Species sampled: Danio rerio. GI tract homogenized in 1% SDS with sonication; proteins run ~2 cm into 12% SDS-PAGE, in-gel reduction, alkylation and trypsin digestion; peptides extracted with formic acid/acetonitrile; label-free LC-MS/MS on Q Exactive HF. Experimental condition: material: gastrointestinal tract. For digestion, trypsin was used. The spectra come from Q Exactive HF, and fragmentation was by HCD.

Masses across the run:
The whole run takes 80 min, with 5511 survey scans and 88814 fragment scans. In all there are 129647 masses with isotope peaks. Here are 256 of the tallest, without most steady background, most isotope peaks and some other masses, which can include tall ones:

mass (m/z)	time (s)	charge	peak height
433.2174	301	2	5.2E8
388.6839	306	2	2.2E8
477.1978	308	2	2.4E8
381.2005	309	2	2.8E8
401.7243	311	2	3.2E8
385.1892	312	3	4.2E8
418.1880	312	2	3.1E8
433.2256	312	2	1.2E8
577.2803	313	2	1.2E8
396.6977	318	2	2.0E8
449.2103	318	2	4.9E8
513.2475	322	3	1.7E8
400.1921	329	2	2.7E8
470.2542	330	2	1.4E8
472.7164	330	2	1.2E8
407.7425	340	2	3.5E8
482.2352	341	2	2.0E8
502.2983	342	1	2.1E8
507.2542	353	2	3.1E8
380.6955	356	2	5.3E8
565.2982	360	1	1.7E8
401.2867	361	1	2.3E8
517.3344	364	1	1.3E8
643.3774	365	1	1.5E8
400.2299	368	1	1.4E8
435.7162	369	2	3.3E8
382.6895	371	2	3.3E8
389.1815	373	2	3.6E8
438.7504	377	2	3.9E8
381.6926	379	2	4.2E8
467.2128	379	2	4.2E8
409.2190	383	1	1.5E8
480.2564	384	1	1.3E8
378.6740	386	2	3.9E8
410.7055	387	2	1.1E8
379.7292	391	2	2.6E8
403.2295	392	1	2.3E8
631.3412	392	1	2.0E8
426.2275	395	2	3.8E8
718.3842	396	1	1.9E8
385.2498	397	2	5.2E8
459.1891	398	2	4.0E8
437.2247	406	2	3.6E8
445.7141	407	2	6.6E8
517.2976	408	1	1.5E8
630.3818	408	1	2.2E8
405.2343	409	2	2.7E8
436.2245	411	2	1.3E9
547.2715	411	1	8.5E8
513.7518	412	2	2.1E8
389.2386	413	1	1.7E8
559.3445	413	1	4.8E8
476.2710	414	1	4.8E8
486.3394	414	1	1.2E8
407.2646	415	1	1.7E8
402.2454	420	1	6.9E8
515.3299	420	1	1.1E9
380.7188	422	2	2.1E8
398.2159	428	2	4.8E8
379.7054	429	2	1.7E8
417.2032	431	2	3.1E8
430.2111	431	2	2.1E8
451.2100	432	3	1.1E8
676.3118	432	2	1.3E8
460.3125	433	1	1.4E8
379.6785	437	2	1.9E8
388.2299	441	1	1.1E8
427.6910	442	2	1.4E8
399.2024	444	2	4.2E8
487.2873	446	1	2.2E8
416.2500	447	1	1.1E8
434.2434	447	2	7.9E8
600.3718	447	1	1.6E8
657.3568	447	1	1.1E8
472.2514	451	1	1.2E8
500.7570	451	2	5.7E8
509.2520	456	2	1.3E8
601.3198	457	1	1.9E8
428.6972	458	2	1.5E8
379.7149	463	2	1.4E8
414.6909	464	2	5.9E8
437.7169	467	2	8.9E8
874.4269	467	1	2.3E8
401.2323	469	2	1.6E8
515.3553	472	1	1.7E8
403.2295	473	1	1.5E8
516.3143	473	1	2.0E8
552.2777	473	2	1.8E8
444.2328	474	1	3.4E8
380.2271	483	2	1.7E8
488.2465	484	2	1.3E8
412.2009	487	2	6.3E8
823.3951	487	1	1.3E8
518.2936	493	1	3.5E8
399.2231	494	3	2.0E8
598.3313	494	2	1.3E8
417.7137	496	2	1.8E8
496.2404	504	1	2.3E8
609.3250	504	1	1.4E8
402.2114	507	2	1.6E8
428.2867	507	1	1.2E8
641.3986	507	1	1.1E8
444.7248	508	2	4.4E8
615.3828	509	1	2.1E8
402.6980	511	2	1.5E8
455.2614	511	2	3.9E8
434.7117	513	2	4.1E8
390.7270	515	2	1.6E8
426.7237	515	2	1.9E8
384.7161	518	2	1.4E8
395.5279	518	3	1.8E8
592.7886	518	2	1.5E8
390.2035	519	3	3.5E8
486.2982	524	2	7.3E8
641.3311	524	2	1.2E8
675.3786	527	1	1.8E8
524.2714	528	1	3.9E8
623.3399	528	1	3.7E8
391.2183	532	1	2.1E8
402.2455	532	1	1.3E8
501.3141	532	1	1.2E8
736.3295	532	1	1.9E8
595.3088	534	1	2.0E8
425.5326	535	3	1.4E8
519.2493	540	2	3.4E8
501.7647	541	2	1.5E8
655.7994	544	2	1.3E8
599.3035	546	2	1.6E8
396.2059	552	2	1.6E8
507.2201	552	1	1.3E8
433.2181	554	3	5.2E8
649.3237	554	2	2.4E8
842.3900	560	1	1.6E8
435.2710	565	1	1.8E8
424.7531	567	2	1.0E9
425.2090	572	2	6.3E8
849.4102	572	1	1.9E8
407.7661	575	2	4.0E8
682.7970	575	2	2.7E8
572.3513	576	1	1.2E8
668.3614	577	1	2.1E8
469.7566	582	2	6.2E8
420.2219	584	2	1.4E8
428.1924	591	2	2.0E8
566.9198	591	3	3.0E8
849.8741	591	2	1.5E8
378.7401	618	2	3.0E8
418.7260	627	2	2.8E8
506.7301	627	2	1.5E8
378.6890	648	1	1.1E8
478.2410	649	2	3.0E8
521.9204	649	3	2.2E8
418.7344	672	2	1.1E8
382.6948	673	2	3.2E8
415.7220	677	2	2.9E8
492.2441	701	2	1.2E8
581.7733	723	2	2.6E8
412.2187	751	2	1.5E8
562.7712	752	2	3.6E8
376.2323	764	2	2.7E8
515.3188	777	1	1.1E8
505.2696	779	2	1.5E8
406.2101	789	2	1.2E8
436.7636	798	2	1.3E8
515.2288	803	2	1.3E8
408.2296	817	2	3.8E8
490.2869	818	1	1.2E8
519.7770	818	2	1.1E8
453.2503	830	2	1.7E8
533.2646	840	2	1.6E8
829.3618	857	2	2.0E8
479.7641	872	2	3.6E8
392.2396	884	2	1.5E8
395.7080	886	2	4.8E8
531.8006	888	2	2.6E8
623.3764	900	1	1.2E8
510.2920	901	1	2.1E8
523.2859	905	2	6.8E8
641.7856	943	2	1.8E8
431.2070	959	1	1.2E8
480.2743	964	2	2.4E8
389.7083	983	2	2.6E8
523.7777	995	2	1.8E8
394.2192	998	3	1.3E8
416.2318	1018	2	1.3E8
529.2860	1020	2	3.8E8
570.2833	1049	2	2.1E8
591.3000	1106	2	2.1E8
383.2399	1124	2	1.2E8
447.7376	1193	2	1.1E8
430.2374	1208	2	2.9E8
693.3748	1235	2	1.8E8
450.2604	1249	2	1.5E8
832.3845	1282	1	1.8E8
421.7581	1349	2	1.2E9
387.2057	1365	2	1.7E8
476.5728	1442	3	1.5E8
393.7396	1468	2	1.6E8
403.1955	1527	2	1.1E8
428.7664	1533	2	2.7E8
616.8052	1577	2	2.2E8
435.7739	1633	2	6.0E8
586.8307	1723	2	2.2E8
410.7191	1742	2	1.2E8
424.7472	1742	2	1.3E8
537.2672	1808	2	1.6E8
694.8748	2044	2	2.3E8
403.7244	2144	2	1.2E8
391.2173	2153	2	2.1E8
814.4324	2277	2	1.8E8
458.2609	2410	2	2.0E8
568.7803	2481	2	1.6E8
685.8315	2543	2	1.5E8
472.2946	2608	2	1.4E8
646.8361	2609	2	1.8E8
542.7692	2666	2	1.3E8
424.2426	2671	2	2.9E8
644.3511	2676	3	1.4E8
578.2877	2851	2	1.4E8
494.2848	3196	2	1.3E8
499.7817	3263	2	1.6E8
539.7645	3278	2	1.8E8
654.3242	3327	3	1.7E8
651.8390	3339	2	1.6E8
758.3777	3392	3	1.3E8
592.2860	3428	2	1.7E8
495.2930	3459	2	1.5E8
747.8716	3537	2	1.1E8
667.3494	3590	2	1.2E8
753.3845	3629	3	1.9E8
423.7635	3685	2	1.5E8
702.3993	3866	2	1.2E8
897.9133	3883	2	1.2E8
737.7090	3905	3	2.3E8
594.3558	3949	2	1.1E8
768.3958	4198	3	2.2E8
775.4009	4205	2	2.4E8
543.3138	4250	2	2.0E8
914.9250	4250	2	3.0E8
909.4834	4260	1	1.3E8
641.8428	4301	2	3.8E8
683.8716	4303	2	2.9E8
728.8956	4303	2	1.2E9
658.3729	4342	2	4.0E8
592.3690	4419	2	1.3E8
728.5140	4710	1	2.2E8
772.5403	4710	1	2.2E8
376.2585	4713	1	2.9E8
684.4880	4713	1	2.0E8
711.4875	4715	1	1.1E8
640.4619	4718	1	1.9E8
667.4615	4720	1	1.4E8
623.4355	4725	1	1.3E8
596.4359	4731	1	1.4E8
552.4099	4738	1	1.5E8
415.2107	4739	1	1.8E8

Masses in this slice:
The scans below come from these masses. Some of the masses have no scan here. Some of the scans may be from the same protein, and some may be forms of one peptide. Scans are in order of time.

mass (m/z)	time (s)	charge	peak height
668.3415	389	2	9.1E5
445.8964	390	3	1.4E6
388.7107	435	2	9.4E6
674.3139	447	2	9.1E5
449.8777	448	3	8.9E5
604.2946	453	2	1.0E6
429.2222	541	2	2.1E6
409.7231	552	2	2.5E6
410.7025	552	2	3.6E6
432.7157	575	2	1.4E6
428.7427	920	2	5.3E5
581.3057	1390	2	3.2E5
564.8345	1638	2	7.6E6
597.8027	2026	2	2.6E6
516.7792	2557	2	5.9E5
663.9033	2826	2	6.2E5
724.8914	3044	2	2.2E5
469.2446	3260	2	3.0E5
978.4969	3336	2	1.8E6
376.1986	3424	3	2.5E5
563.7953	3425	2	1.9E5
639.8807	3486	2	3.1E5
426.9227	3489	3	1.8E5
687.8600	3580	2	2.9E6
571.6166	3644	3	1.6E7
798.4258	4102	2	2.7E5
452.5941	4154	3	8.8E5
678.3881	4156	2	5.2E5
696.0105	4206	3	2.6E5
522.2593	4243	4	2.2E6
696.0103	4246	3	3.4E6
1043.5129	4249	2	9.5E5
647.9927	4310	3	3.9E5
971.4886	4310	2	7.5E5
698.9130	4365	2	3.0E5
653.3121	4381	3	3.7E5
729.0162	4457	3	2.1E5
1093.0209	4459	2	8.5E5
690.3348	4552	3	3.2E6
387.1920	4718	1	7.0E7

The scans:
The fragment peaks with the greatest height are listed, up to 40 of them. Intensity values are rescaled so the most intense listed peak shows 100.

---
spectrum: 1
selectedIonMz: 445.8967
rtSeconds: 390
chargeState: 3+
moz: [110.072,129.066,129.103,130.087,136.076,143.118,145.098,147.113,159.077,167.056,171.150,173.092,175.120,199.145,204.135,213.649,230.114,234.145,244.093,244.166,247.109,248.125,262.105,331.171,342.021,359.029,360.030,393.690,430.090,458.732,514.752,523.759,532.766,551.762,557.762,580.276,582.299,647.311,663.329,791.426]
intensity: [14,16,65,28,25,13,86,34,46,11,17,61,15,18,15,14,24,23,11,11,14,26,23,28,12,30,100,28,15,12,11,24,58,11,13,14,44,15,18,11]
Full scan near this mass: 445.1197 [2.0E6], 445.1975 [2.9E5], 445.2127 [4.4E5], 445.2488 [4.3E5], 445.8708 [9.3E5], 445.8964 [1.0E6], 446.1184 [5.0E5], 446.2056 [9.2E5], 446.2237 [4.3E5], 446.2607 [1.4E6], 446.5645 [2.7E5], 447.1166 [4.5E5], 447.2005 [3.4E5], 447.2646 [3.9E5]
Sequence: TAVGTDKEQTASK 0.99
Protein: Rho guanine nucleotide exchange factor 5 isoform X1 (arhgef15b, A0A8M3BE83)
What each peak is: 147.113 is y1 | 234.145 is y2 | 663.329 is y6 | 791.426 is y7 | 532.766 is y10++ | 582.299 is y11++ | 173.092 is b2 | 129.103 is y1-H2O | 130.087 is y1-NH3 | 523.759 is y10-H2O++ | 145.098 is a2 | 244.166 is a3

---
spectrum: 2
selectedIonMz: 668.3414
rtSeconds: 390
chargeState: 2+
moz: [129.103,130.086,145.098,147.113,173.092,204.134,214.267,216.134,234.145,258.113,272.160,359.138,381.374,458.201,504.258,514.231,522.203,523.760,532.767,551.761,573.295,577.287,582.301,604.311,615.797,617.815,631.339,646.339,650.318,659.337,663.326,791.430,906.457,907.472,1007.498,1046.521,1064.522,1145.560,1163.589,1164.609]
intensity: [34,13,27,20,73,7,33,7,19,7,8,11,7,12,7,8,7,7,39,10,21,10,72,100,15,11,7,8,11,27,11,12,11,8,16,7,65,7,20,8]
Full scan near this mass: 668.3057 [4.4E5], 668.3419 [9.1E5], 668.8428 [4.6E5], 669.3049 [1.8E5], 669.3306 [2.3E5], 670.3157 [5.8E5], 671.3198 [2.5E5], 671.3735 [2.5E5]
Same neutral mass as scan 1, at another charge and at about the same time. Shared peaks include scan 1's b2, y1, y2, y6, y7, y10++ and y11++.
Sequence: TAVGTDKEQTASK 0.99
Protein: Rho guanine nucleotide exchange factor 5 isoform X1 (arhgef15b, A0A8M3BE83)
What each peak is: 147.113 is y1 | 234.145 is y2 | 663.326 is y6 | 791.430 is y7 | 906.457 is y8 | 1007.498 is y9 | 504.258 is y9++ | 1064.522 is y10 | 532.767 is y10++ | 1163.589 is y11 | 582.301 is y11++ | 617.815 is y12++ | 173.092 is b2 | 272.160 is b3 | 129.103 is y1-H2O | 130.086 is y1-NH3 | 216.134 is y2-H2O | 1046.521 is y10-H2O | 523.760 is y10-H2O++ | 1145.560 is y11-H2O | 573.295 is y11-H2O++ | 145.098 is a2 | 659.337 is precursor-H2O++

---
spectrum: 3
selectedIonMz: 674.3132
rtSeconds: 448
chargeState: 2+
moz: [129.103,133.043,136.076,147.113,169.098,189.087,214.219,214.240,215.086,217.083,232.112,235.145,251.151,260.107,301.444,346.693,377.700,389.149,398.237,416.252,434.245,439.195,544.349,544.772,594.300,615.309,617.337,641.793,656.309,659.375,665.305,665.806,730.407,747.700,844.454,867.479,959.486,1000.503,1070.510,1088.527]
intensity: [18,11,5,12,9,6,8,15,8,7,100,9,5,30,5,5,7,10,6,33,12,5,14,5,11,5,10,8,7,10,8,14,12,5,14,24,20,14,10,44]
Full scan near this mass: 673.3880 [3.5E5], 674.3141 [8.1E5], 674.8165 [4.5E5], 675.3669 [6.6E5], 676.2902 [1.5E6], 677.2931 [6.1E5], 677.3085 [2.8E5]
Sequence: C[+57.0215]VEDNADKPTAK 0.99
Protein: HEAT repeat-containing protein 1 (heatr1, Q7SY48)
What each peak is: 147.113 is y1 | 416.252 is y4 | 544.349 is y5 | 659.375 is y6 | 730.407 is y7 | 844.454 is y8 | 959.486 is y9 | 1088.527 is y10 | 544.772 is y10++ | 594.300 is y11++ | 260.107 is b2 | 389.149 is b3 | 129.103 is y1-H2O | 398.237 is y4-H2O | 1070.510 is y10-H2O | 133.043 is a1 | 232.112 is a2 | 665.305 is precursor-H2O++ | 665.806 is precursor-NH3++

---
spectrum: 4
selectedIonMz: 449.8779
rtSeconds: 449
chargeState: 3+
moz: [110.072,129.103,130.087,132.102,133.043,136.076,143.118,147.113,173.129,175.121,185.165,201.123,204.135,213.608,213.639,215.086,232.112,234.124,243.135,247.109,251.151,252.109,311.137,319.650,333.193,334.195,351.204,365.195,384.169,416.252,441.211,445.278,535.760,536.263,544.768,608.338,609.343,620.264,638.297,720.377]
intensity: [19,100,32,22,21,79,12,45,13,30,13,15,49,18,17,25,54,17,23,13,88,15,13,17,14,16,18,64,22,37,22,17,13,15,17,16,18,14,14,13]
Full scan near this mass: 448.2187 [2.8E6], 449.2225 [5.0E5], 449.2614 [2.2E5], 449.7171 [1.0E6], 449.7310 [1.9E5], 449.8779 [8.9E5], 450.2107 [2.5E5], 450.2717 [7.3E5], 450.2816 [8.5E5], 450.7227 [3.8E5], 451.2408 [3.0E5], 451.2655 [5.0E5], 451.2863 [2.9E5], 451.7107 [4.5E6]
The same neutral mass as scan 3, in a different charge state and at about the same time. Recurring here: that scan's y1, y4 and y10++.
Sequence: C[+57.0215]VEDNADKPTAK 0.90
Protein: HEAT repeat-containing protein 1 (heatr1, Q7SY48)
What each peak is: 147.113 is y1 | 416.252 is y4 | 544.768 is y10++ | 129.103 is y1-H2O | 130.087 is y1-NH3 | 201.123 is y2-NH3 | 535.760 is y10-H2O++ | 133.043 is a1 | 232.112 is a2 | 536.263 is y10-H2O++ isotope

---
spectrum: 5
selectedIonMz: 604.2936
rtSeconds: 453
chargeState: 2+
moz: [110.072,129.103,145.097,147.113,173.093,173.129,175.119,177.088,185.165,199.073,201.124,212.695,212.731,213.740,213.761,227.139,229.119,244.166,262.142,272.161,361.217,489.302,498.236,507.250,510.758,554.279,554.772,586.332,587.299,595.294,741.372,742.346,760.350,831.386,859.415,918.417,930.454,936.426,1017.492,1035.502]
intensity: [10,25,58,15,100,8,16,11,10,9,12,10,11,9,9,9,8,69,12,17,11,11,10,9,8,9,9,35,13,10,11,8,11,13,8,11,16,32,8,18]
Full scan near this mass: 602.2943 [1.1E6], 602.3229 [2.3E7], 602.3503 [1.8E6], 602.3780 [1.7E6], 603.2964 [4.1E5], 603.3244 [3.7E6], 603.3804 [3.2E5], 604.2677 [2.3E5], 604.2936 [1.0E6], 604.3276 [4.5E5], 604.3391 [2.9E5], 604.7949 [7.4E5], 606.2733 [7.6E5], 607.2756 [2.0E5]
Against scan 2, this peptide measures about 128.10 Da lighter. Shared peaks include scan 2's b2 and b3. Shifted by that mass: scan 2's y10 to 936.426 (y9 here), y11 to 1035.502 (y10 here).
Sequence: TAVGTDKEQTAS 0.75
Protein: Rho guanine nucleotide exchange factor 5 isoform X1 (arhgef15b, A0A8M3BE83), if the peptide is right
What each peak is: 177.088 is y2 | 936.426 is y9 | 1035.502 is y10 | 173.093 is b2 | 272.161 is b3 | 930.454 is b9 | 760.350 is y7-H2O | 918.417 is y9-H2O | 1017.492 is y10-H2O | 507.250 is b10-H2O++ | 145.097 is a2 | 244.166 is a3 | 595.294 is precursor-H2O++

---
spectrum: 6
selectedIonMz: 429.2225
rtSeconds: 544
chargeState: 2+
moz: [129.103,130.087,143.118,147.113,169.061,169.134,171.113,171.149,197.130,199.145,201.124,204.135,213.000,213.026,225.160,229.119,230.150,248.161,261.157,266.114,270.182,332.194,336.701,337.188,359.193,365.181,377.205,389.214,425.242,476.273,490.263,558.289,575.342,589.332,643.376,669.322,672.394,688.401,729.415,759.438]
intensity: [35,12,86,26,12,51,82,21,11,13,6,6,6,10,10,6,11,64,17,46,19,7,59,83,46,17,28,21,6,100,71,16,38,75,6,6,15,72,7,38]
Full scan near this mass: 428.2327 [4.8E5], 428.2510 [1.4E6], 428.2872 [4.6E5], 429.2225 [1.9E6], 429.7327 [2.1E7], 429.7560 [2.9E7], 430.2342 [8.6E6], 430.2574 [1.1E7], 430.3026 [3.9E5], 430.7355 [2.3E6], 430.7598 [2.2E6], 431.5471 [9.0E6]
Sequence: GIEPAADGK 0.75
Protein: Large ribosomal subunit protein eL28 (rpl28, A0A286YBP4), if the peptide is right
What each peak is: 147.113 is y1 | 204.135 is y2 | 558.289 is y6 | 171.113 is b2 | 129.103 is y1-H2O | 130.087 is y1-NH3 | 669.322 is y7-H2O | 143.118 is a2

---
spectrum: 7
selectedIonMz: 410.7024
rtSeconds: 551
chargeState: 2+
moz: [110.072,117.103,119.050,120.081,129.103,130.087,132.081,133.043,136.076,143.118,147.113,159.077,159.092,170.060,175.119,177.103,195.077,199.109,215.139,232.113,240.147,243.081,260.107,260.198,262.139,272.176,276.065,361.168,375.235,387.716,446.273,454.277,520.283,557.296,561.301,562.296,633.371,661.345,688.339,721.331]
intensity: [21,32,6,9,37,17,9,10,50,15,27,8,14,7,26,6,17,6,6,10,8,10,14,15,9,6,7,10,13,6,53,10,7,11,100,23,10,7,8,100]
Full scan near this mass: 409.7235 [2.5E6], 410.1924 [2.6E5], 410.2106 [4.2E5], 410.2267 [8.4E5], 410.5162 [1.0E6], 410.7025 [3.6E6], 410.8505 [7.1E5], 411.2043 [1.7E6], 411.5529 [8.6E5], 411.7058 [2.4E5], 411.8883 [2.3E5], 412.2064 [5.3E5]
Sequence: VC[+57.0215]DASIR 0.99
Protein: Serine/threonine-protein kinase TOR (mtor, A0A8M1NB07)
What each peak is: 175.119 is y1 | 375.235 is y3 | 446.273 is y4 | 561.301 is y5 | 721.331 is y6 | 361.168 is y6++ | 260.107 is b2 | 232.113 is a2 | 159.077 is int. AS | 276.065 is int. C[+57.0215]D | 133.043 is imm(C(cam))

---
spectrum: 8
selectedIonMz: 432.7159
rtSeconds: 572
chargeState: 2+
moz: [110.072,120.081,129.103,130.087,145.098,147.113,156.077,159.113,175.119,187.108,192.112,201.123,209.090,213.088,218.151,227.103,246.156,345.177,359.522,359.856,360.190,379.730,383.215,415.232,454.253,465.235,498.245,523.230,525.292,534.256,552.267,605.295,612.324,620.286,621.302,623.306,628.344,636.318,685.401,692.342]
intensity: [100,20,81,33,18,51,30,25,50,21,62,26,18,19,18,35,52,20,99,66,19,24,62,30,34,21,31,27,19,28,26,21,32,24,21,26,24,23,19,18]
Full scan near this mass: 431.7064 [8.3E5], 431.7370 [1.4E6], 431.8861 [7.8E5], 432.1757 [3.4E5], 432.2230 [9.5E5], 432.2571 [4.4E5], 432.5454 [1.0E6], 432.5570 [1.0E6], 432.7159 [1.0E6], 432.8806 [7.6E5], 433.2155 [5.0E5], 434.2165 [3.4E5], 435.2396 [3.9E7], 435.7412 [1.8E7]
Sequence: ATAM[+15.9949]DLAR 0.90
Protein: Uncharacterized protein LOC492491 (dhrs13a.1, A0A8M1N3E3)
What each peak is: 175.119 is y1 | 246.156 is y2 | 621.302 is y5 | 692.342 is y6 | 628.344 is y6-CH4SO | 145.098 is a2

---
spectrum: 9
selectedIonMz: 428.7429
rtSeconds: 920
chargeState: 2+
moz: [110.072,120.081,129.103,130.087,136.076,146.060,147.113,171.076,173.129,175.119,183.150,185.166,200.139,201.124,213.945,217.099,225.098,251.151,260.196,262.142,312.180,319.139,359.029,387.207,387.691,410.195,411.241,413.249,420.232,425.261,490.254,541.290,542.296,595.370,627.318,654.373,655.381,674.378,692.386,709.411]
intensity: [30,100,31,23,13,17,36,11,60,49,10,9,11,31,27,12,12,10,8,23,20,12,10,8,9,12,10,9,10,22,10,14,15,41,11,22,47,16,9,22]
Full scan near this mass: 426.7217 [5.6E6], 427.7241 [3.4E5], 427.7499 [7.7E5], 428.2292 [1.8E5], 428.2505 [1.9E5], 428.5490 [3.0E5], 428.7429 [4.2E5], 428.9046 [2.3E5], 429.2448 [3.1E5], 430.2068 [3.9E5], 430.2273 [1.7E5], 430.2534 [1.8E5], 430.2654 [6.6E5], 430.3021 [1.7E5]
Sequence: FNGLIHR 0.99
Protein: Large ribosomal subunit protein eL28 (rpl28, A0A286YBP4)
What each peak is: 175.119 is y1 | 312.180 is y2 | 425.261 is y3 | 595.370 is y5 | 709.411 is y6 | 319.139 is b3 | 692.386 is y6-NH3 | 420.232 is precursor-NH3++ | 110.072 is imm(H) | 120.081 is imm(F)

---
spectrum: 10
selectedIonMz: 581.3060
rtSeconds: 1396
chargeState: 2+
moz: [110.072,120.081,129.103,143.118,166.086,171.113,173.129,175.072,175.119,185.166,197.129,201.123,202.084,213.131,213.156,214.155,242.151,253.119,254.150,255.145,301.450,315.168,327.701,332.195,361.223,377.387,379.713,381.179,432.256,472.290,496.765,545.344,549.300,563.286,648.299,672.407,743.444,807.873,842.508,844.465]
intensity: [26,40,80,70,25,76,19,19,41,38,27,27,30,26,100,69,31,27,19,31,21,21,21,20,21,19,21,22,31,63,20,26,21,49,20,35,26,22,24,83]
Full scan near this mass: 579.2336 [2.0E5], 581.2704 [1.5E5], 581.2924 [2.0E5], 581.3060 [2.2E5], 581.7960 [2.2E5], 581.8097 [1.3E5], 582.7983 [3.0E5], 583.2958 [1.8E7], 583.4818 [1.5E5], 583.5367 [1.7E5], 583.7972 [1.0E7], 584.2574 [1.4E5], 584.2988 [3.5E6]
Sequence: GLM[+15.9949]GNQLASVR 0.95
Protein: a variant or close relative of HEAT repeat-containing protein 1 (heatr1, Q7SY48)
What each peak is: 175.119 is y1 | 361.223 is y3 | 432.256 is y4 | 545.344 is y5 | 844.465 is y8 | 171.113 is b2 | 254.150 is b3-CH4SO | 143.118 is a2

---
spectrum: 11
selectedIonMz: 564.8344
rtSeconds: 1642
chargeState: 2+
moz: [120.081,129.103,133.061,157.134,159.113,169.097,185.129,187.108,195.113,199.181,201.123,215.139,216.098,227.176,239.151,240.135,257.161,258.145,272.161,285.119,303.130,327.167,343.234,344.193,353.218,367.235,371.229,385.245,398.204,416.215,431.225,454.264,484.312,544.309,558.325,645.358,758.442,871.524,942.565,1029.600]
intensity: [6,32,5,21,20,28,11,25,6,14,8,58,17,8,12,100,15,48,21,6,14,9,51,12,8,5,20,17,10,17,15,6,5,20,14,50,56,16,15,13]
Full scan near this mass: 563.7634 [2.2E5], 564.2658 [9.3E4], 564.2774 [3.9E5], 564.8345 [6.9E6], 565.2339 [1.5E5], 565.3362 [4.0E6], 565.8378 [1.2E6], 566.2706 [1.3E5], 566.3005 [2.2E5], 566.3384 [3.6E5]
Sequence: VSAILSSQKPV 0.99
Protein: Large ribosomal subunit protein eL28 (rpl28, A0A286YBP4)
What each peak is: 215.139 is y2 | 343.234 is y3 | 558.325 is y5 | 645.358 is y6 | 758.442 is y7 | 871.524 is y8 | 942.565 is y9 | 1029.600 is y10 | 187.108 is b2 | 258.145 is b3 | 371.229 is b4 | 484.312 is b5 | 454.264 is y4-NH3 | 169.097 is b2-H2O | 240.135 is b3-H2O | 353.218 is b4-H2O | 159.113 is a2 | 157.134 is int. AI-CO | 185.129 is int. AI | 199.181 is int. IL-CO | 201.123 is int. LS | 216.098 is int. SQ | 227.176 is int. IL | 257.161 is int. QK | 272.161 is int. SAI | 285.119 is int. SSQ-H2O | 303.130 is int. SSQ | 344.193 is int. SQK | 385.245 is int. SAIL | 416.215 is int. LSSQ | 431.225 is int. SSQK

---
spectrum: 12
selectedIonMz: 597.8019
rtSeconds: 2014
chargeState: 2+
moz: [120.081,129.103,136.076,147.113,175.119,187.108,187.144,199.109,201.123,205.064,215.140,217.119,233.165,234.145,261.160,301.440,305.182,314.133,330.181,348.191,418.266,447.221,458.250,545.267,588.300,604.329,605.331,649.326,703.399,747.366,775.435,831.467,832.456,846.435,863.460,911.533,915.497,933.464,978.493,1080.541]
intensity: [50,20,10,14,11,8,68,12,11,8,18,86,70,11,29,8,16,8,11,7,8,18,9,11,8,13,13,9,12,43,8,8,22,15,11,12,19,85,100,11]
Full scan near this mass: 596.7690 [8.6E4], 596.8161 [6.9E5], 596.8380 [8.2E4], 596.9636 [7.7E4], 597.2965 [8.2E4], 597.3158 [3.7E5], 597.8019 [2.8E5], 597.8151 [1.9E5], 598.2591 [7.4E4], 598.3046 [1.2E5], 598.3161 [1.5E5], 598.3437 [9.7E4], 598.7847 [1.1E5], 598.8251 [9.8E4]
Sequence: IRYESLTDPT 0.60
Protein: Heat shock protein HSP 90-beta (hsp90ab1, O57521), if the peptide is right
What each peak is: 217.119 is y2 | 649.326 is b5 | 863.460 is b7 | 978.493 is b8 | 199.109 is y2-H2O | 314.133 is y3-H2O | 545.267 is b4-NH3 | 846.435 is b7-NH3 | 136.076 is imm(Y)

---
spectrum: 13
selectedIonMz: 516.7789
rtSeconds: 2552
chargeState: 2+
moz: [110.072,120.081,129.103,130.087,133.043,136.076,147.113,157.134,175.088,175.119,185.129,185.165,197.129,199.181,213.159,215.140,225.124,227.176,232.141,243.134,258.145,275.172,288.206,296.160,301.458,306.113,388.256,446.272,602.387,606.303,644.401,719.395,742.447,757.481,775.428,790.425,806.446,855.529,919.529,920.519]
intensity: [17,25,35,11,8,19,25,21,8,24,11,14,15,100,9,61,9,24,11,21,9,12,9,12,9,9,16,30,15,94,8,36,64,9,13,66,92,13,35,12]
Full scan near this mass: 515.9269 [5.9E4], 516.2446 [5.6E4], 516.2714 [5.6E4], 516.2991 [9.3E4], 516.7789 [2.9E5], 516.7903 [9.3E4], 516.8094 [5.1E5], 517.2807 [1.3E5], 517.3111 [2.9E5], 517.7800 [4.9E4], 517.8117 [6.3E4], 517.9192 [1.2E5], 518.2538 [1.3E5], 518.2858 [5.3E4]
Sequence: ELAIC[+57.0215]TIGR 0.99
Protein: Serine/threonine-protein kinase TOR (mtor, A0A8M1NB07)
What each peak is: 175.119 is y1 | 232.141 is y2 | 446.272 is y4 | 606.303 is y5 | 790.425 is y7 | 243.134 is b2 | 225.124 is b2-H2O | 296.160 is b3-H2O | 215.140 is a2 | 133.043 is imm(C(cam))

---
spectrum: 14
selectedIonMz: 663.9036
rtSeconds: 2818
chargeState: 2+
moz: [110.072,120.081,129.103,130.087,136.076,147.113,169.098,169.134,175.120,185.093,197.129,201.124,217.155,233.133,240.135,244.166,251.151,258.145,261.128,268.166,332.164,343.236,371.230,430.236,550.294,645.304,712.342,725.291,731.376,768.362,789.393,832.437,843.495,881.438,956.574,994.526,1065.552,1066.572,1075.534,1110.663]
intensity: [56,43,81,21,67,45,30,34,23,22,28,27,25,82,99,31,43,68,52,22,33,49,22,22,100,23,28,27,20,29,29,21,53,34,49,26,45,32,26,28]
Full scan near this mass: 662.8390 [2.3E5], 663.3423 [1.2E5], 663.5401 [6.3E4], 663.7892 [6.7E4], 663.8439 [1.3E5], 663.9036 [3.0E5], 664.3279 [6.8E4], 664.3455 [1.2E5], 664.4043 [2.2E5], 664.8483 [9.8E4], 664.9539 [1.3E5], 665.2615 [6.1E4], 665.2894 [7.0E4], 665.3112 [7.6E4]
Against scan 11, the neutral mass is about 198.14 Da heavier. Recurring here: scan 11's b3 and b4. Shifted by that mass: scan 11's y6 to 843.495 (y8 here), y7 to 956.574 (y9 here).
Sequence: VSAILSSQKPVVV 0.85
Protein: Large ribosomal subunit protein eL28 (rpl28, A0A286YBP4)
What each peak is: 217.155 is y2 | 843.495 is y8 | 956.574 is y9 | 258.145 is b3 | 371.230 is b4 | 1110.663 is b11 | 169.098 is b2-H2O | 240.135 is b3-H2O | 343.236 is a4

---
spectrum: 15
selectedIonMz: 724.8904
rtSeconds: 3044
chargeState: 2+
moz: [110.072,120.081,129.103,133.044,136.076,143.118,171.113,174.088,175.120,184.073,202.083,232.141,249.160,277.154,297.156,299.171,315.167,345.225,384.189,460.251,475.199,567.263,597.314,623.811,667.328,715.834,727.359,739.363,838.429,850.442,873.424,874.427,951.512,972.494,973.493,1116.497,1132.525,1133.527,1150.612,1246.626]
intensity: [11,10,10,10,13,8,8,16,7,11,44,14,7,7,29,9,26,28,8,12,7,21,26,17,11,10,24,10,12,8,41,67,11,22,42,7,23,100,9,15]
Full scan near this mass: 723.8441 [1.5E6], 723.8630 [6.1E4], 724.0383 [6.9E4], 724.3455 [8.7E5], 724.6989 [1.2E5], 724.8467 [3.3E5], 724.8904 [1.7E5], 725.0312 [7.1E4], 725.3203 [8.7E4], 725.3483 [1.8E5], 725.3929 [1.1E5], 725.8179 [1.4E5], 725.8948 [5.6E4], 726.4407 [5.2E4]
Sequence: GIQAQLVTTDFQK 0.85
Protein: Proteasome subunit beta (psmb3, Q7ZUJ8)
What each peak is: 739.363 is y6 | 838.429 is y7 | 951.512 is y8 | 1150.612 is y10 | 171.113 is b2 | 299.171 is b3 | 129.103 is y1-H2O | 143.118 is a2 | 120.081 is imm(F)

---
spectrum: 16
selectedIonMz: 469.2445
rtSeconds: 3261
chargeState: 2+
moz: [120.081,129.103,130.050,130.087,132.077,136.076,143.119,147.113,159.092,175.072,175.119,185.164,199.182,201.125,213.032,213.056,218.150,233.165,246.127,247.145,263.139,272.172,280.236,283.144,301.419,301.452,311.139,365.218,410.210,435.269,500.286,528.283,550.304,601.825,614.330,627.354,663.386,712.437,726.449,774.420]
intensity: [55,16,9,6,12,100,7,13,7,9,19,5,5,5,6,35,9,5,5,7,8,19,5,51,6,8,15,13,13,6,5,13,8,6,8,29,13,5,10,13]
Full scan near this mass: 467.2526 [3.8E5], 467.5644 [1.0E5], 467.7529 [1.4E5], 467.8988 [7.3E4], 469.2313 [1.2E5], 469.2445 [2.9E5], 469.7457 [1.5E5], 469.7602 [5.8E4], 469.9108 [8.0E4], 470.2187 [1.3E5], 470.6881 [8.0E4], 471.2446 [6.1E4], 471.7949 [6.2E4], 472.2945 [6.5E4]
Sequence: YFVYFAK 0.99
Protein: Carboxylic ester hydrolase (si:ch211-71n6.4, A0A0R4IYT8)
What each peak is: 147.113 is y1 | 218.150 is y2 | 365.218 is y3 | 528.283 is y4 | 627.354 is y5 | 774.420 is y6 | 311.139 is b2 | 410.210 is b3 | 129.103 is y1-H2O | 130.087 is y1-NH3 | 201.125 is y2-NH3 | 283.144 is a2 | 247.145 is int. FV | 263.139 is int. VY | 120.081 is imm(F) | 136.076 is imm(Y)

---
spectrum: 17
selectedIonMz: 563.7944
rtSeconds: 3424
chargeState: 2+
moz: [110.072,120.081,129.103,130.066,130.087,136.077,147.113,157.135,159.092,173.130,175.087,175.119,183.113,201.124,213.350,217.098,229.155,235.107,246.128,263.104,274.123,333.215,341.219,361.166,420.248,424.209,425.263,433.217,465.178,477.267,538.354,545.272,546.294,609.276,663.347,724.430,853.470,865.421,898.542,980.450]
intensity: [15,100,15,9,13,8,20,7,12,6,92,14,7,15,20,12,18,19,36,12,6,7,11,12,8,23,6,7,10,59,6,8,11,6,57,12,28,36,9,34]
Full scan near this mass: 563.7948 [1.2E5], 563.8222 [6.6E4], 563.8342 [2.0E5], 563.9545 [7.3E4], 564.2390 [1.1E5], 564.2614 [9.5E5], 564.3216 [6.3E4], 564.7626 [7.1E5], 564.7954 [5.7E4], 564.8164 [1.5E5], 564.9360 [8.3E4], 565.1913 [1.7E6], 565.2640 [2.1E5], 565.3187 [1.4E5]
Sequence: C[+57.0215]IEWLLHR 0.99
Protein: HEAT repeat-containing protein 1 (heatr1, Q7SY48)
What each peak is: 175.119 is y1 | 425.263 is y3 | 538.354 is y4 | 724.430 is y5 | 853.470 is y6 | 274.123 is b2 | 246.128 is a2 | 110.072 is imm(H) | 159.092 is imm(W)

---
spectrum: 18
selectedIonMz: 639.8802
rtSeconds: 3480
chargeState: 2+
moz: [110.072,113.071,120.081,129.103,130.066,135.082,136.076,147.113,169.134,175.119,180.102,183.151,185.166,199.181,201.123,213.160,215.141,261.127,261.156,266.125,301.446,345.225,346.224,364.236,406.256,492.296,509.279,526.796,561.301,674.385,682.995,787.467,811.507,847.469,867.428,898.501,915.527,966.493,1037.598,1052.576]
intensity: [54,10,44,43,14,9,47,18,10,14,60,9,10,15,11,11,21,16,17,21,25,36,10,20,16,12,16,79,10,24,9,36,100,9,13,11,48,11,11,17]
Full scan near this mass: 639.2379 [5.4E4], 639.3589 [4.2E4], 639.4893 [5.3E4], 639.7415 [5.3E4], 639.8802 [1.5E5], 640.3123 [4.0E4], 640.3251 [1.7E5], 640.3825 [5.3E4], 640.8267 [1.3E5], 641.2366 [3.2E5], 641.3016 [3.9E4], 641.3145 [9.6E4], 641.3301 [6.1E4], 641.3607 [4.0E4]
Sequence: LIHQLLTDIGR 0.99
Protein: Serine/threonine-protein kinase TOR (mtor, A0A8M1NB07)
What each peak is: 175.119 is y1 | 345.225 is y3 | 561.301 is y5 | 674.385 is y6 | 787.467 is y7 | 915.527 is y8 | 1052.576 is y9 | 526.796 is y9++ | 364.236 is b3 | 492.296 is b4 | 898.501 is y8-NH3 | 346.224 is b3-H2O | 199.181 is a2 | 110.072 is imm(H)

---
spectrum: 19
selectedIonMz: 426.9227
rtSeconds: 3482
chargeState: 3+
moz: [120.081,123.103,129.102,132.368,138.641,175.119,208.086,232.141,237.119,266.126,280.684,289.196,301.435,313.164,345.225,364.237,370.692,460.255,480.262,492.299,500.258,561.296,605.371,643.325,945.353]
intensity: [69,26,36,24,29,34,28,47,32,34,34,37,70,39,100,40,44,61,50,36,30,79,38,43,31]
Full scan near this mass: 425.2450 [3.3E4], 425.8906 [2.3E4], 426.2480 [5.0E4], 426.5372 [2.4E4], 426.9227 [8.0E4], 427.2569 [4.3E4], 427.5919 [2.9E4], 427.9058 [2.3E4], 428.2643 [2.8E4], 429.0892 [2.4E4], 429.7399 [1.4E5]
Same neutral mass as scan 18, in a different charge state and at about the same time. Recurring here: scan 18's b3, b4, y1, y3 and y5.
Sequence: LIHQLLTDIGR 0.99
Protein: Serine/threonine-protein kinase TOR (mtor, A0A8M1NB07)
What each peak is: 175.119 is y1 | 232.141 is y2 | 345.225 is y3 | 460.255 is y4 | 561.296 is y5 | 364.237 is b3 | 492.299 is b4 | 605.371 is b5

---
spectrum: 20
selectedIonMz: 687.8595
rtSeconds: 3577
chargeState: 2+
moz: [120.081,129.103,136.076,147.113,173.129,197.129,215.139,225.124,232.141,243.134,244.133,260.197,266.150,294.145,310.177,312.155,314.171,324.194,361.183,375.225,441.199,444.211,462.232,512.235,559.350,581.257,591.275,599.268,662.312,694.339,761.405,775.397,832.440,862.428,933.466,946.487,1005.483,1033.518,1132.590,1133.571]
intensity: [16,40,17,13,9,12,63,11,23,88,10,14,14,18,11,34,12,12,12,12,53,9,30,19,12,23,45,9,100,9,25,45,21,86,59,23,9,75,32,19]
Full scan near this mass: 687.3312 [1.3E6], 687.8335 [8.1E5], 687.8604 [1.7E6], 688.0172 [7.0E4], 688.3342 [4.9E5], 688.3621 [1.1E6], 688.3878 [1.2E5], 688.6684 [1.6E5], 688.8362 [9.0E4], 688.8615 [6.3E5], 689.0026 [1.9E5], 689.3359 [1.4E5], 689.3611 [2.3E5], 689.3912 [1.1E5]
Sequence: ELVSNASDALDKI 0.99
Protein: Heat shock protein HSP 90-beta (hsp90ab1, O57521)
What each peak is: 260.197 is y2 | 375.225 is y3 | 559.350 is y5 | 761.405 is y7 | 832.440 is y8 | 946.487 is y9 | 1033.518 is y10 | 1132.590 is y11 | 243.134 is b2 | 225.124 is b2-H2O | 324.194 is b3-H2O | 215.139 is a2

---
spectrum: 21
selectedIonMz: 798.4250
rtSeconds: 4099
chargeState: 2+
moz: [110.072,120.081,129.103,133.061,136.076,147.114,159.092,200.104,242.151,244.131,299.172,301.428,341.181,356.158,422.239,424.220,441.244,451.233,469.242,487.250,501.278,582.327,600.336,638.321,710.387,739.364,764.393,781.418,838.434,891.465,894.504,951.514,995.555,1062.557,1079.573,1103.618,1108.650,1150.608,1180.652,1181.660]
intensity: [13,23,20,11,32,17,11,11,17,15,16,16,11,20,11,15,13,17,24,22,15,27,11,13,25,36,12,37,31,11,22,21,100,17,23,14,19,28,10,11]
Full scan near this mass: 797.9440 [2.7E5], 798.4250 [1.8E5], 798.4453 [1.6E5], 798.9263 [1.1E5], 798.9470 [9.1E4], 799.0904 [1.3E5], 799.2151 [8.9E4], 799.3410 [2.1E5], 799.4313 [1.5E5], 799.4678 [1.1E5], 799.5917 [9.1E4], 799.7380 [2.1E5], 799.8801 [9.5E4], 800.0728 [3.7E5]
Relative to scan 15, this peptide measures about 147.07 Da heavier. Recurring here: scan 15's y6, y7, y8 and y10.
Sequence: FGIQAQLVTTDFQK 0.99
Protein: Proteasome subunit beta (psmb3, Q7ZUJ8)
What each peak is: 147.114 is y1 | 422.239 is y3 | 638.321 is y5 | 739.364 is y6 | 838.434 is y7 | 951.514 is y8 | 1079.573 is y9 | 1150.608 is y10 | 129.103 is y1-H2O | 1062.557 is y9-NH3 | 299.172 is int. GIQ | 441.244 is int. IQAQ | 120.081 is imm(F)

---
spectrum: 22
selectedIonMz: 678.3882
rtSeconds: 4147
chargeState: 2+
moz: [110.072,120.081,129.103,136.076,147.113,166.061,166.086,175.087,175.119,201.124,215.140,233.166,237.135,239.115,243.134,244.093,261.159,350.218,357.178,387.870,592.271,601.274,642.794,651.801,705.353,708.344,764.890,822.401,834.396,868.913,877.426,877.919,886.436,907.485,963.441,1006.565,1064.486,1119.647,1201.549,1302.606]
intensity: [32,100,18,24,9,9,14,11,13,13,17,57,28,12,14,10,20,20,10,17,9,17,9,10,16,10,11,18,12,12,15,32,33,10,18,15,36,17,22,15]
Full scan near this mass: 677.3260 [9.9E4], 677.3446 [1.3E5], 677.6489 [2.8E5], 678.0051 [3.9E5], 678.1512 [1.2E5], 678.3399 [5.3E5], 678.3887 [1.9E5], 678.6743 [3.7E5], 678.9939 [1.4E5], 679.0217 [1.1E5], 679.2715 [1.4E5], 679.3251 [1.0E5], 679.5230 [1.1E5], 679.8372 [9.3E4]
Sequence: VHLVGIDIFTNK 0.90
Protein: Eukaryotic translation initiation factor 5A-1 (eif5a, Q6NX89)
What each peak is: 147.113 is y1 | 261.159 is y2 | 907.485 is y8 | 1006.565 is y9 | 1119.647 is y10 | 237.135 is b2 | 350.218 is b3 | 129.103 is y1-H2O | 110.072 is imm(H) | 120.081 is imm(F)
Further peaks fit a co-eluting peptide: LFQDLLTHTEESSENIR, 3+, precursor 678.00. Ions: 175.119 is y1 | 705.353 is y6 | 834.396 is y7 | 963.441 is y8 | 1064.486 is y9 | 1201.549 is y10

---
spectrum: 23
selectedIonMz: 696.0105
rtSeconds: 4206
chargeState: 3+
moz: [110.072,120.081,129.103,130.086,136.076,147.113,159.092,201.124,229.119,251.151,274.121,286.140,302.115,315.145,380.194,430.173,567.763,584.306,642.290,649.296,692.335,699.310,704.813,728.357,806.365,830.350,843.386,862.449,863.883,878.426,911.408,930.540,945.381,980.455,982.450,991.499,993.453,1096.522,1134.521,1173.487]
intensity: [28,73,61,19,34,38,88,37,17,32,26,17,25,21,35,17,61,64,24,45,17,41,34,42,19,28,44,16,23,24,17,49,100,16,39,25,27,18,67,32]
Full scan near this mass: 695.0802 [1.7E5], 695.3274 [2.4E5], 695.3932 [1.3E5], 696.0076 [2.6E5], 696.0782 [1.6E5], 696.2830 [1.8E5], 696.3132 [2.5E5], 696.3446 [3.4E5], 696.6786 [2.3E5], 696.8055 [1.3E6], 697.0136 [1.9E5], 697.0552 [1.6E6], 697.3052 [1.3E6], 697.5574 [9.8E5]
Sequence: KC[+57.0215]LELFAELAEDKDNYK 0.90
Protein: Heat shock protein HSP 90-beta (hsp90ab1, O57521)
What each peak is: 147.113 is y1 | 911.408 is y7 | 982.450 is y8 | 862.449 is b7 | 991.499 is b8 | 129.103 is y1-H2O | 130.086 is y1-NH3 | 120.081 is imm(F) | 136.076 is imm(Y)

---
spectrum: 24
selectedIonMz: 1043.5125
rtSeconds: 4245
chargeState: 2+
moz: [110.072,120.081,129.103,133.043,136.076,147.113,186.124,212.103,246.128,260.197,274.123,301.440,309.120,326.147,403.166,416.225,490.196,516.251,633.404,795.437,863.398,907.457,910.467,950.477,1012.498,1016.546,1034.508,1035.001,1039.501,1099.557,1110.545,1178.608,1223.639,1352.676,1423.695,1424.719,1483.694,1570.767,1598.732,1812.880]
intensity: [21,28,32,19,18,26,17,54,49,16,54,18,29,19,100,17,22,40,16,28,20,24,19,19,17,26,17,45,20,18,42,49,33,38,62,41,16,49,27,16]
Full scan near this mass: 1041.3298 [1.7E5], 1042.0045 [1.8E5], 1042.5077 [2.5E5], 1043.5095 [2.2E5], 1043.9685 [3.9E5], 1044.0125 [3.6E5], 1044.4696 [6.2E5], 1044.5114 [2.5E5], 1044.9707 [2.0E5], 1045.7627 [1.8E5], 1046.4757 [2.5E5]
Sequence: C[+57.0215]LELFAELAEDKDNYKK 0.99
Protein: Heat shock protein HSP 90-beta (hsp90ab1, O57521)
What each peak is: 147.113 is y1 | 795.437 is y6 | 910.467 is y7 | 1039.501 is y8 | 1110.545 is y9 | 1223.639 is y10 | 1352.676 is y11 | 1423.695 is y12 | 1570.767 is y13 | 1812.880 is y15 | 274.123 is b2 | 403.166 is b3 | 516.251 is b4 | 863.398 is b7 | 129.103 is y1-H2O | 133.043 is a1 | 246.128 is a2 | 1034.508 is precursor-H2O++ | 1035.001 is precursor-NH3++ | 120.081 is imm(F) | 136.076 is imm(Y)

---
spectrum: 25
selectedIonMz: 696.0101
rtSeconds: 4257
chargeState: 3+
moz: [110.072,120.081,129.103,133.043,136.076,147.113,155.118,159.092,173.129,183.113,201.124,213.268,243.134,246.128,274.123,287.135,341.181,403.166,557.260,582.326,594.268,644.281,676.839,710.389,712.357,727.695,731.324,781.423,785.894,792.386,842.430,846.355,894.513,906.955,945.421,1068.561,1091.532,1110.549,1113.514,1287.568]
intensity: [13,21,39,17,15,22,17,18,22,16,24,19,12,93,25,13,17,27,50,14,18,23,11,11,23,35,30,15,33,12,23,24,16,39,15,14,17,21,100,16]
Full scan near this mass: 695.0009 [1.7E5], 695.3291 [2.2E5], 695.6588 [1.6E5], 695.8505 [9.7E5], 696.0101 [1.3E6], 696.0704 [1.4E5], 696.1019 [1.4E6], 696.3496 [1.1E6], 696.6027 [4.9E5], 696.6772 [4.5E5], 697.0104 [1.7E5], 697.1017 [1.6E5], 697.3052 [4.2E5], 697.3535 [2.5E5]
The same neutral mass as scan 24, at another charge and at about the same time. Recurring here: scan 24's b2, b3, y1 and y9.
Sequence: C[+57.0215]LELFAELAEDKDNYKK 0.90
Protein: Heat shock protein HSP 90-beta (hsp90ab1, O57521)
What each peak is: 147.113 is y1 | 1110.549 is y9 | 676.839 is y11++ | 712.357 is y12++ | 785.894 is y13++ | 842.430 is y14++ | 906.955 is y15++ | 274.123 is b2 | 403.166 is b3 | 129.103 is y1-H2O | 133.043 is a1 | 246.128 is a2 | 120.081 is imm(F) | 136.076 is imm(Y)

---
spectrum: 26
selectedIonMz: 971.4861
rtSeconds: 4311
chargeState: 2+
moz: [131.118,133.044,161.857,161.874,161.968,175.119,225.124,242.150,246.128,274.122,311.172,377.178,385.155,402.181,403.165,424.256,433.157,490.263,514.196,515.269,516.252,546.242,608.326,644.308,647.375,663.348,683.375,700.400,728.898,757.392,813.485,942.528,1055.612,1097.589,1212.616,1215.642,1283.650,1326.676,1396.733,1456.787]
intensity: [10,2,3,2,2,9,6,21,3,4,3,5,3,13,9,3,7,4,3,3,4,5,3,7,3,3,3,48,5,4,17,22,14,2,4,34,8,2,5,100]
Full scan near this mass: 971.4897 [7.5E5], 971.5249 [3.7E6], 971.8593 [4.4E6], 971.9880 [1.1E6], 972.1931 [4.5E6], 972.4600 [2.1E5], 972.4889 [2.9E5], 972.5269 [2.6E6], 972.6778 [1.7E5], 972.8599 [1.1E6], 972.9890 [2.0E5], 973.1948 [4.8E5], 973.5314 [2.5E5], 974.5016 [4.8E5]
Sequence: SSEEIIADSSYLTQALSK 0.90
Protein: HEAT repeat-containing protein 1 (heatr1, Q7SY48)
What each peak is: 647.375 is y6 | 1097.589 is y10 | 1212.616 is y11 | 1283.650 is y12 | 1396.733 is y13 | 433.157 is b4 | 546.242 is b5

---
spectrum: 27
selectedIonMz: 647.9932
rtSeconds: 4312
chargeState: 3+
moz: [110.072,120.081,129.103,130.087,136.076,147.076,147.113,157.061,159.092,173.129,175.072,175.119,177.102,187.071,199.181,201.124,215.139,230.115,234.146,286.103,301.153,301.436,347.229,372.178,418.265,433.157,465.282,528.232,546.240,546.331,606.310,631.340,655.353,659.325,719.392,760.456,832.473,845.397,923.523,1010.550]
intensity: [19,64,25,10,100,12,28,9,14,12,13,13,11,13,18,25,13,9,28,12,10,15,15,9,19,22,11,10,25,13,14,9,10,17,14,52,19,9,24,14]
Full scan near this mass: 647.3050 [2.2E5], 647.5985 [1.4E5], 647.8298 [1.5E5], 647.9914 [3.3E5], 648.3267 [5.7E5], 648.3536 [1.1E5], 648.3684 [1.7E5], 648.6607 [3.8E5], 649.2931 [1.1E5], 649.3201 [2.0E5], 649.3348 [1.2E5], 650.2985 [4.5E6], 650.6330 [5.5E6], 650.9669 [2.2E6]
Sequence: SSEEIIADSSYLTQALSK 0.99
Protein: HEAT repeat-containing protein 1 (heatr1, Q7SY48)
What each peak is: 147.113 is y1 | 234.146 is y2 | 347.229 is y3 | 418.265 is y4 | 546.331 is y5 | 760.456 is y7 | 923.523 is y8 | 1010.550 is y9 | 175.072 is b2 | 433.157 is b4 | 546.240 is b5 | 659.325 is b6 | 845.397 is b8 | 129.103 is y1-H2O | 130.087 is y1-NH3 | 201.124 is y4-NH3++ | 157.061 is b2-H2O | 286.103 is b3-H2O | 528.232 is b5-H2O | 147.076 is a2 | 187.071 is int. AD | 215.139 is int. LT | 230.115 is int. TQ | 301.153 is int. TQA | 372.178 is int. EEI | 136.076 is imm(Y)

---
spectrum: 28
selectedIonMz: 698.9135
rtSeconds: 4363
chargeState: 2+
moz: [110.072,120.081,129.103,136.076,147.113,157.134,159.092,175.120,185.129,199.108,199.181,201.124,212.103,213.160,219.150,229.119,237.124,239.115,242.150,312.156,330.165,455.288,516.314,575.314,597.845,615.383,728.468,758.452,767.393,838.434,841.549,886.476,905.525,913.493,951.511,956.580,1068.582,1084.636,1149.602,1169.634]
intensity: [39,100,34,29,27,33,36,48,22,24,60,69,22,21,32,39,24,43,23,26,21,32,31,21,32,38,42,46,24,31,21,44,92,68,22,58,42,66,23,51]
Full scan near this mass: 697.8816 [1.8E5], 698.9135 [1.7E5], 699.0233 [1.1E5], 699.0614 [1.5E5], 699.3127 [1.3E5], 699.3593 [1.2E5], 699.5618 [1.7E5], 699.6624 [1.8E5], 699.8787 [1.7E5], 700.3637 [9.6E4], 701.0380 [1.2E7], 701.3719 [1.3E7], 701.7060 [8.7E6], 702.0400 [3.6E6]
Sequence: ALQQDLLVEVLR 0.99
Protein: HEAT repeat-containing protein 1 (heatr1, Q7SY48)
What each peak is: 175.120 is y1 | 516.314 is y4 | 615.383 is y5 | 728.468 is y6 | 841.549 is y7 | 956.580 is y8 | 1084.636 is y9 | 185.129 is b2 | 597.845 is y10-H2O++ | 157.134 is a2 | 455.288 is int. LLVE

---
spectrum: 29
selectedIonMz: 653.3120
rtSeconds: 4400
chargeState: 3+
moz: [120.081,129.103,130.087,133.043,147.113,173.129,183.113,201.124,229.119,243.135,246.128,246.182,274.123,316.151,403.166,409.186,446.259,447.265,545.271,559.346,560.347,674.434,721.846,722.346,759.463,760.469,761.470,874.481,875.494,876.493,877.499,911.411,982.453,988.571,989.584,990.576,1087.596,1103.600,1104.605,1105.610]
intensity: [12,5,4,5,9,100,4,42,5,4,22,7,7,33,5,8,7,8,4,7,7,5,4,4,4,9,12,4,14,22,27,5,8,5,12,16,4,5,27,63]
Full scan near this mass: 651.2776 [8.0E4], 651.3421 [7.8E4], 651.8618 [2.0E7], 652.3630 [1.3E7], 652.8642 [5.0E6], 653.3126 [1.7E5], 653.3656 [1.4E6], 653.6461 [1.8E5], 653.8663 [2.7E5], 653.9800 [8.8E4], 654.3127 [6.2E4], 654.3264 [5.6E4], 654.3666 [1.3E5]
Compared with scan 25, the neutral mass is about 128.09 Da lighter. Shared peaks include that scan's b2, b3 and y1. Moved by the same mass, divided by the ion's charge: scan 25's y9 to 982.453 (y8 here), y13++ to 721.846 (y12++ here).
Sequence: C[+57.0215]LELFAELAEDKDNYK 0.90
Protein: Heat shock protein HSP 90-beta (hsp90ab1, O57521)
What each peak is: 147.113 is y1 | 911.411 is y7 | 982.453 is y8 | 721.846 is y12++ | 274.123 is b2 | 403.166 is b3 | 129.103 is y1-H2O | 130.087 is y1-NH3 | 133.043 is a1 | 246.128 is a2 | 120.081 is imm(F) | 722.346 is y12++ isotope
Further peaks fit a co-eluting peptide: SLDLDSIIAEVK, 2+, precursor 651.86. Ions: 201.124 is b2 | 246.182 is y2 | 316.151 is b3 | 446.259 is y4 | 559.346 is y5 | 759.463 is y7

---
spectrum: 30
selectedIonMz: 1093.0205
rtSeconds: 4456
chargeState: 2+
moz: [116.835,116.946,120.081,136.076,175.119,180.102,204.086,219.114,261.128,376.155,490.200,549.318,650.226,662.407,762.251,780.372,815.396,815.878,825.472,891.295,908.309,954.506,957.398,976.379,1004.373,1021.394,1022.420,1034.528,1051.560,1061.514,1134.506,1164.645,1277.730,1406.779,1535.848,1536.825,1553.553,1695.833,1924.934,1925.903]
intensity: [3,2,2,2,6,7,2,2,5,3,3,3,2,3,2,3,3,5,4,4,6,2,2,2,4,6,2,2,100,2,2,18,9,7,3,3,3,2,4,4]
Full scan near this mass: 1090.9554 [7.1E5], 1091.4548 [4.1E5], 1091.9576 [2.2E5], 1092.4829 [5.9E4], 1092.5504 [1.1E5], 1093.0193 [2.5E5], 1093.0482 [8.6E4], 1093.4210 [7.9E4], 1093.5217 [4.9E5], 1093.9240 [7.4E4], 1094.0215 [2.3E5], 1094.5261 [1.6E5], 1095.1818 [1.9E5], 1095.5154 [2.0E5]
Sequence: IM[+15.9949]DNC[+57.0215]EELIPEYLNFIR 0.99
Protein: Heat shock protein HSP 90-beta (hsp90ab1, O57521)
What each peak is: 175.119 is y1 | 549.318 is y4 | 662.407 is y5 | 825.472 is y6 | 954.506 is y7 | 1051.560 is y8 | 1164.645 is y9 | 1277.730 is y10 | 1406.779 is y11 | 1695.833 is y13 | 1924.934 is y15 | 261.128 is b2 | 376.155 is b3 | 490.200 is b4 | 650.226 is b5 | 908.309 is b7 | 1021.394 is b8 | 1034.528 is y8-NH3 | 762.251 is b6-NH3 | 891.295 is b7-NH3 | 957.398 is b8-CH4SO | 1004.373 is b8-NH3 | 120.081 is imm(F) | 136.076 is imm(Y)

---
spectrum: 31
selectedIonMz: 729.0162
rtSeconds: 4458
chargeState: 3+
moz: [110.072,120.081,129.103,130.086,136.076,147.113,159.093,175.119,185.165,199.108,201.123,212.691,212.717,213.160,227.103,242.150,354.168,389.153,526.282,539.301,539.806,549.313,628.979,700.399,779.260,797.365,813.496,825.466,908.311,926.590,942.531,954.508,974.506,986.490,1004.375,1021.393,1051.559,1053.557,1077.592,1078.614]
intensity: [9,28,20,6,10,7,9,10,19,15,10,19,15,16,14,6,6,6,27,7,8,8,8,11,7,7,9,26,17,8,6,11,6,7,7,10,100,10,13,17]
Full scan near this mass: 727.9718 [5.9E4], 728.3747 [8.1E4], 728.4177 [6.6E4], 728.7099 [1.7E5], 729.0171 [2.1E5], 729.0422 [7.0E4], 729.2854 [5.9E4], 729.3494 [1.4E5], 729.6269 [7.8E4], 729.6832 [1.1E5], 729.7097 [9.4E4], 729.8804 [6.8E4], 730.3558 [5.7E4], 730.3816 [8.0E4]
Same neutral mass as scan 30, in a different charge state and at about the same time. Shared peaks include that scan's b7, b8, y1, y4, y6, y7 and y8.
Sequence: IM[+15.9949]DNC[+57.0215]EELIPEYLNFIR 0.99
Protein: Heat shock protein HSP 90-beta (hsp90ab1, O57521)
What each peak is: 175.119 is y1 | 549.313 is y4 | 825.466 is y6 | 954.508 is y7 | 1051.559 is y8 | 526.282 is y8++ | 779.260 is b6 | 908.311 is b7 | 1021.393 is b8 | 1004.375 is b8-NH3 | 199.108 is int. PE-CO | 227.103 is int. PE | 120.081 is imm(F) | 136.076 is imm(Y)

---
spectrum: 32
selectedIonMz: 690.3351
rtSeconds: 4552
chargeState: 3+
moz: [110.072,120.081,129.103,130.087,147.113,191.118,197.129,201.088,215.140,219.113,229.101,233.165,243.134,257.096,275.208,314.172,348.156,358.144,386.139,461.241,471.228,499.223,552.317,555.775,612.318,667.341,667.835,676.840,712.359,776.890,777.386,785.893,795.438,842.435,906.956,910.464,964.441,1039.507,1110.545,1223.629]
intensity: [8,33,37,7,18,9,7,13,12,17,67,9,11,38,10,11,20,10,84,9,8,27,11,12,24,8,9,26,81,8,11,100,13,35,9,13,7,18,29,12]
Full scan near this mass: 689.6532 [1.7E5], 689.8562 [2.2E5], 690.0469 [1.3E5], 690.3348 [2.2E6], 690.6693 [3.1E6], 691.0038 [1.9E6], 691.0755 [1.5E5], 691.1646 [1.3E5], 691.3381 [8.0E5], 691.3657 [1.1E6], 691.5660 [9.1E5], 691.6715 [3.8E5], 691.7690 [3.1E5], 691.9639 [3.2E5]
Relative to scan 25, the neutral mass is about 17.02 Da lighter. The peaks in common include scan 25's y1, y9, y11++, y12++, y13++, y14++ and y15++. Moved by the same mass: that scan's b2 to 257.096, b3 to 386.139.
Sequence: C[+39.9949]LELFAELAEDKDNYKK 0.75
Protein: Heat shock protein HSP 90-beta (hsp90ab1, O57521), if the peptide is right
What each peak is: 147.113 is y1 | 275.208 is y2 | 552.317 is y4 | 667.341 is y5 | 795.438 is y6 | 910.464 is y7 | 1039.507 is y8 | 1110.545 is y9 | 555.775 is y9++ | 1223.629 is y10 | 612.318 is y10++ | 676.840 is y11++ | 712.359 is y12++ | 785.893 is y13++ | 842.435 is y14++ | 906.956 is y15++ | 257.096 is b2 | 386.139 is b3 | 499.223 is b4 | 129.103 is y1-H2O | 130.087 is y1-NH3 | 667.835 is y11-H2O++ | 776.890 is y13-H2O++ | 777.386 is y13-NH3++ | 229.101 is a2 | 358.144 is a3 | 471.228 is a4 | 191.118 is int. FA-CO | 201.088 is int. AE | 215.140 is int. LE-CO | 219.113 is int. FA | 243.134 is int. LE | 314.172 is int. AEL | 348.156 is int. FAE | 461.241 is int. ELFA | 120.081 is imm(F)

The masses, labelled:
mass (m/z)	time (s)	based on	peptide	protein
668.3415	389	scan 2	TAVGTDKEQTASK	arhgef15b
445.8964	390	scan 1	TAVGTDKEQTASK	arhgef15b
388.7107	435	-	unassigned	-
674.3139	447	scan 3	C[+57.0215]VEDNADKPTAK	heatr1
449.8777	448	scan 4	C[+57.0215]VEDNADKPTAK	heatr1
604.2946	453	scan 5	TAVGTDKEQTAS (uncertain)	arhgef15b, if the peptide is right
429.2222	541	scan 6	GIEPAADGK (uncertain)	rpl28, if the peptide is right
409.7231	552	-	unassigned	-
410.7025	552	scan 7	VC[+57.0215]DASIR	mtor
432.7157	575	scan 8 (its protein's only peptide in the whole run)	ATAM[+15.9949]DLAR	dhrs13a.1 (rests on one peptide)
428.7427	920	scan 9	FNGLIHR	rpl28
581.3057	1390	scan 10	GLM[+15.9949]GNQLASVR	a variant or close relative of heatr1
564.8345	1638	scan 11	VSAILSSQKPV	rpl28
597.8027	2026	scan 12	IRYESLTDPT (uncertain)	hsp90ab1, if the peptide is right
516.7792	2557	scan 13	ELAIC[+57.0215]TIGR	mtor
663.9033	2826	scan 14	VSAILSSQKPVVV	rpl28
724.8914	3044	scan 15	GIQAQLVTTDFQK	psmb3
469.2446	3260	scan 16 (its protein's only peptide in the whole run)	YFVYFAK	si:ch211-71n6.4 (rests on one peptide)
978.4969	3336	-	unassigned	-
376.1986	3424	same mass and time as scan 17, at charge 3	C[+57.0215]IEWLLHR	heatr1
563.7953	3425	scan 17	C[+57.0215]IEWLLHR	heatr1
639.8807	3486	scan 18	LIHQLLTDIGR	mtor
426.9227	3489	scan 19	LIHQLLTDIGR	mtor
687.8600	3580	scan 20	ELVSNASDALDKI	hsp90ab1
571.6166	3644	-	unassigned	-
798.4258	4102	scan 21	FGIQAQLVTTDFQK	psmb3
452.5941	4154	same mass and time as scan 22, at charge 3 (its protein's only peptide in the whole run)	VHLVGIDIFTNK	eif5a (rests on one peptide)
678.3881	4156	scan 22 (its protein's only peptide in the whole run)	VHLVGIDIFTNK	eif5a (rests on one peptide)
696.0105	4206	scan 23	KC[+57.0215]LELFAELAEDKDNYK	hsp90ab1
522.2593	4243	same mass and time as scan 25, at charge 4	C[+57.0215]LELFAELAEDKDNYKK	hsp90ab1
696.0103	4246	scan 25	C[+57.0215]LELFAELAEDKDNYKK	hsp90ab1
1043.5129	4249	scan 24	C[+57.0215]LELFAELAEDKDNYKK	hsp90ab1
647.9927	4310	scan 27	SSEEIIADSSYLTQALSK	heatr1
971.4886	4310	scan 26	SSEEIIADSSYLTQALSK	heatr1
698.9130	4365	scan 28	ALQQDLLVEVLR	heatr1
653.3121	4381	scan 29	C[+57.0215]LELFAELAEDKDNYK	hsp90ab1
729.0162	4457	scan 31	IM[+15.9949]DNC[+57.0215]EELIPEYLNFIR	hsp90ab1
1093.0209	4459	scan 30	IM[+15.9949]DNC[+57.0215]EELIPEYLNFIR	hsp90ab1
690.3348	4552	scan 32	C[+39.9949]LELFAELAEDKDNYKK (uncertain)	hsp90ab1, if the peptide is right
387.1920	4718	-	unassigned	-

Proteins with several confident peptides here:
- Scans 3, 4, 10, 17, 26, 27 and 28: 5 peptides of HEAT repeat-containing protein 1 (heatr1, Q7SY48) or of its close relatives.
- Scans 7, 13, 18 and 19: 3 peptides of Serine/threonine-protein kinase TOR (mtor, A0A8M1NB07). These scans cover residues 694-702, 986-992 and 1922-1932 of its 2515 residues.
- Scans 9, 11 and 14: 3 peptides of Large ribosomal subunit protein eL28 (rpl28, A0A286YBP4). These scans cover residues 54-60 and 128-140 of its 151 residues. Scan 6 may belong here too.
- Scans 15 and 21: 2 peptides of Proteasome subunit beta (psmb3, Q7ZUJ8). These scans cover residues 28-41 of its 205 residues.
- Scans 20, 23, 24, 25, 29, 30 and 31: 5 peptides of Heat shock protein HSP 90-beta (hsp90ab1, O57521). These scans cover residues 41-53, 361-377 and 410-427 of its 725 residues. Scans 12 and 32 may belong here too.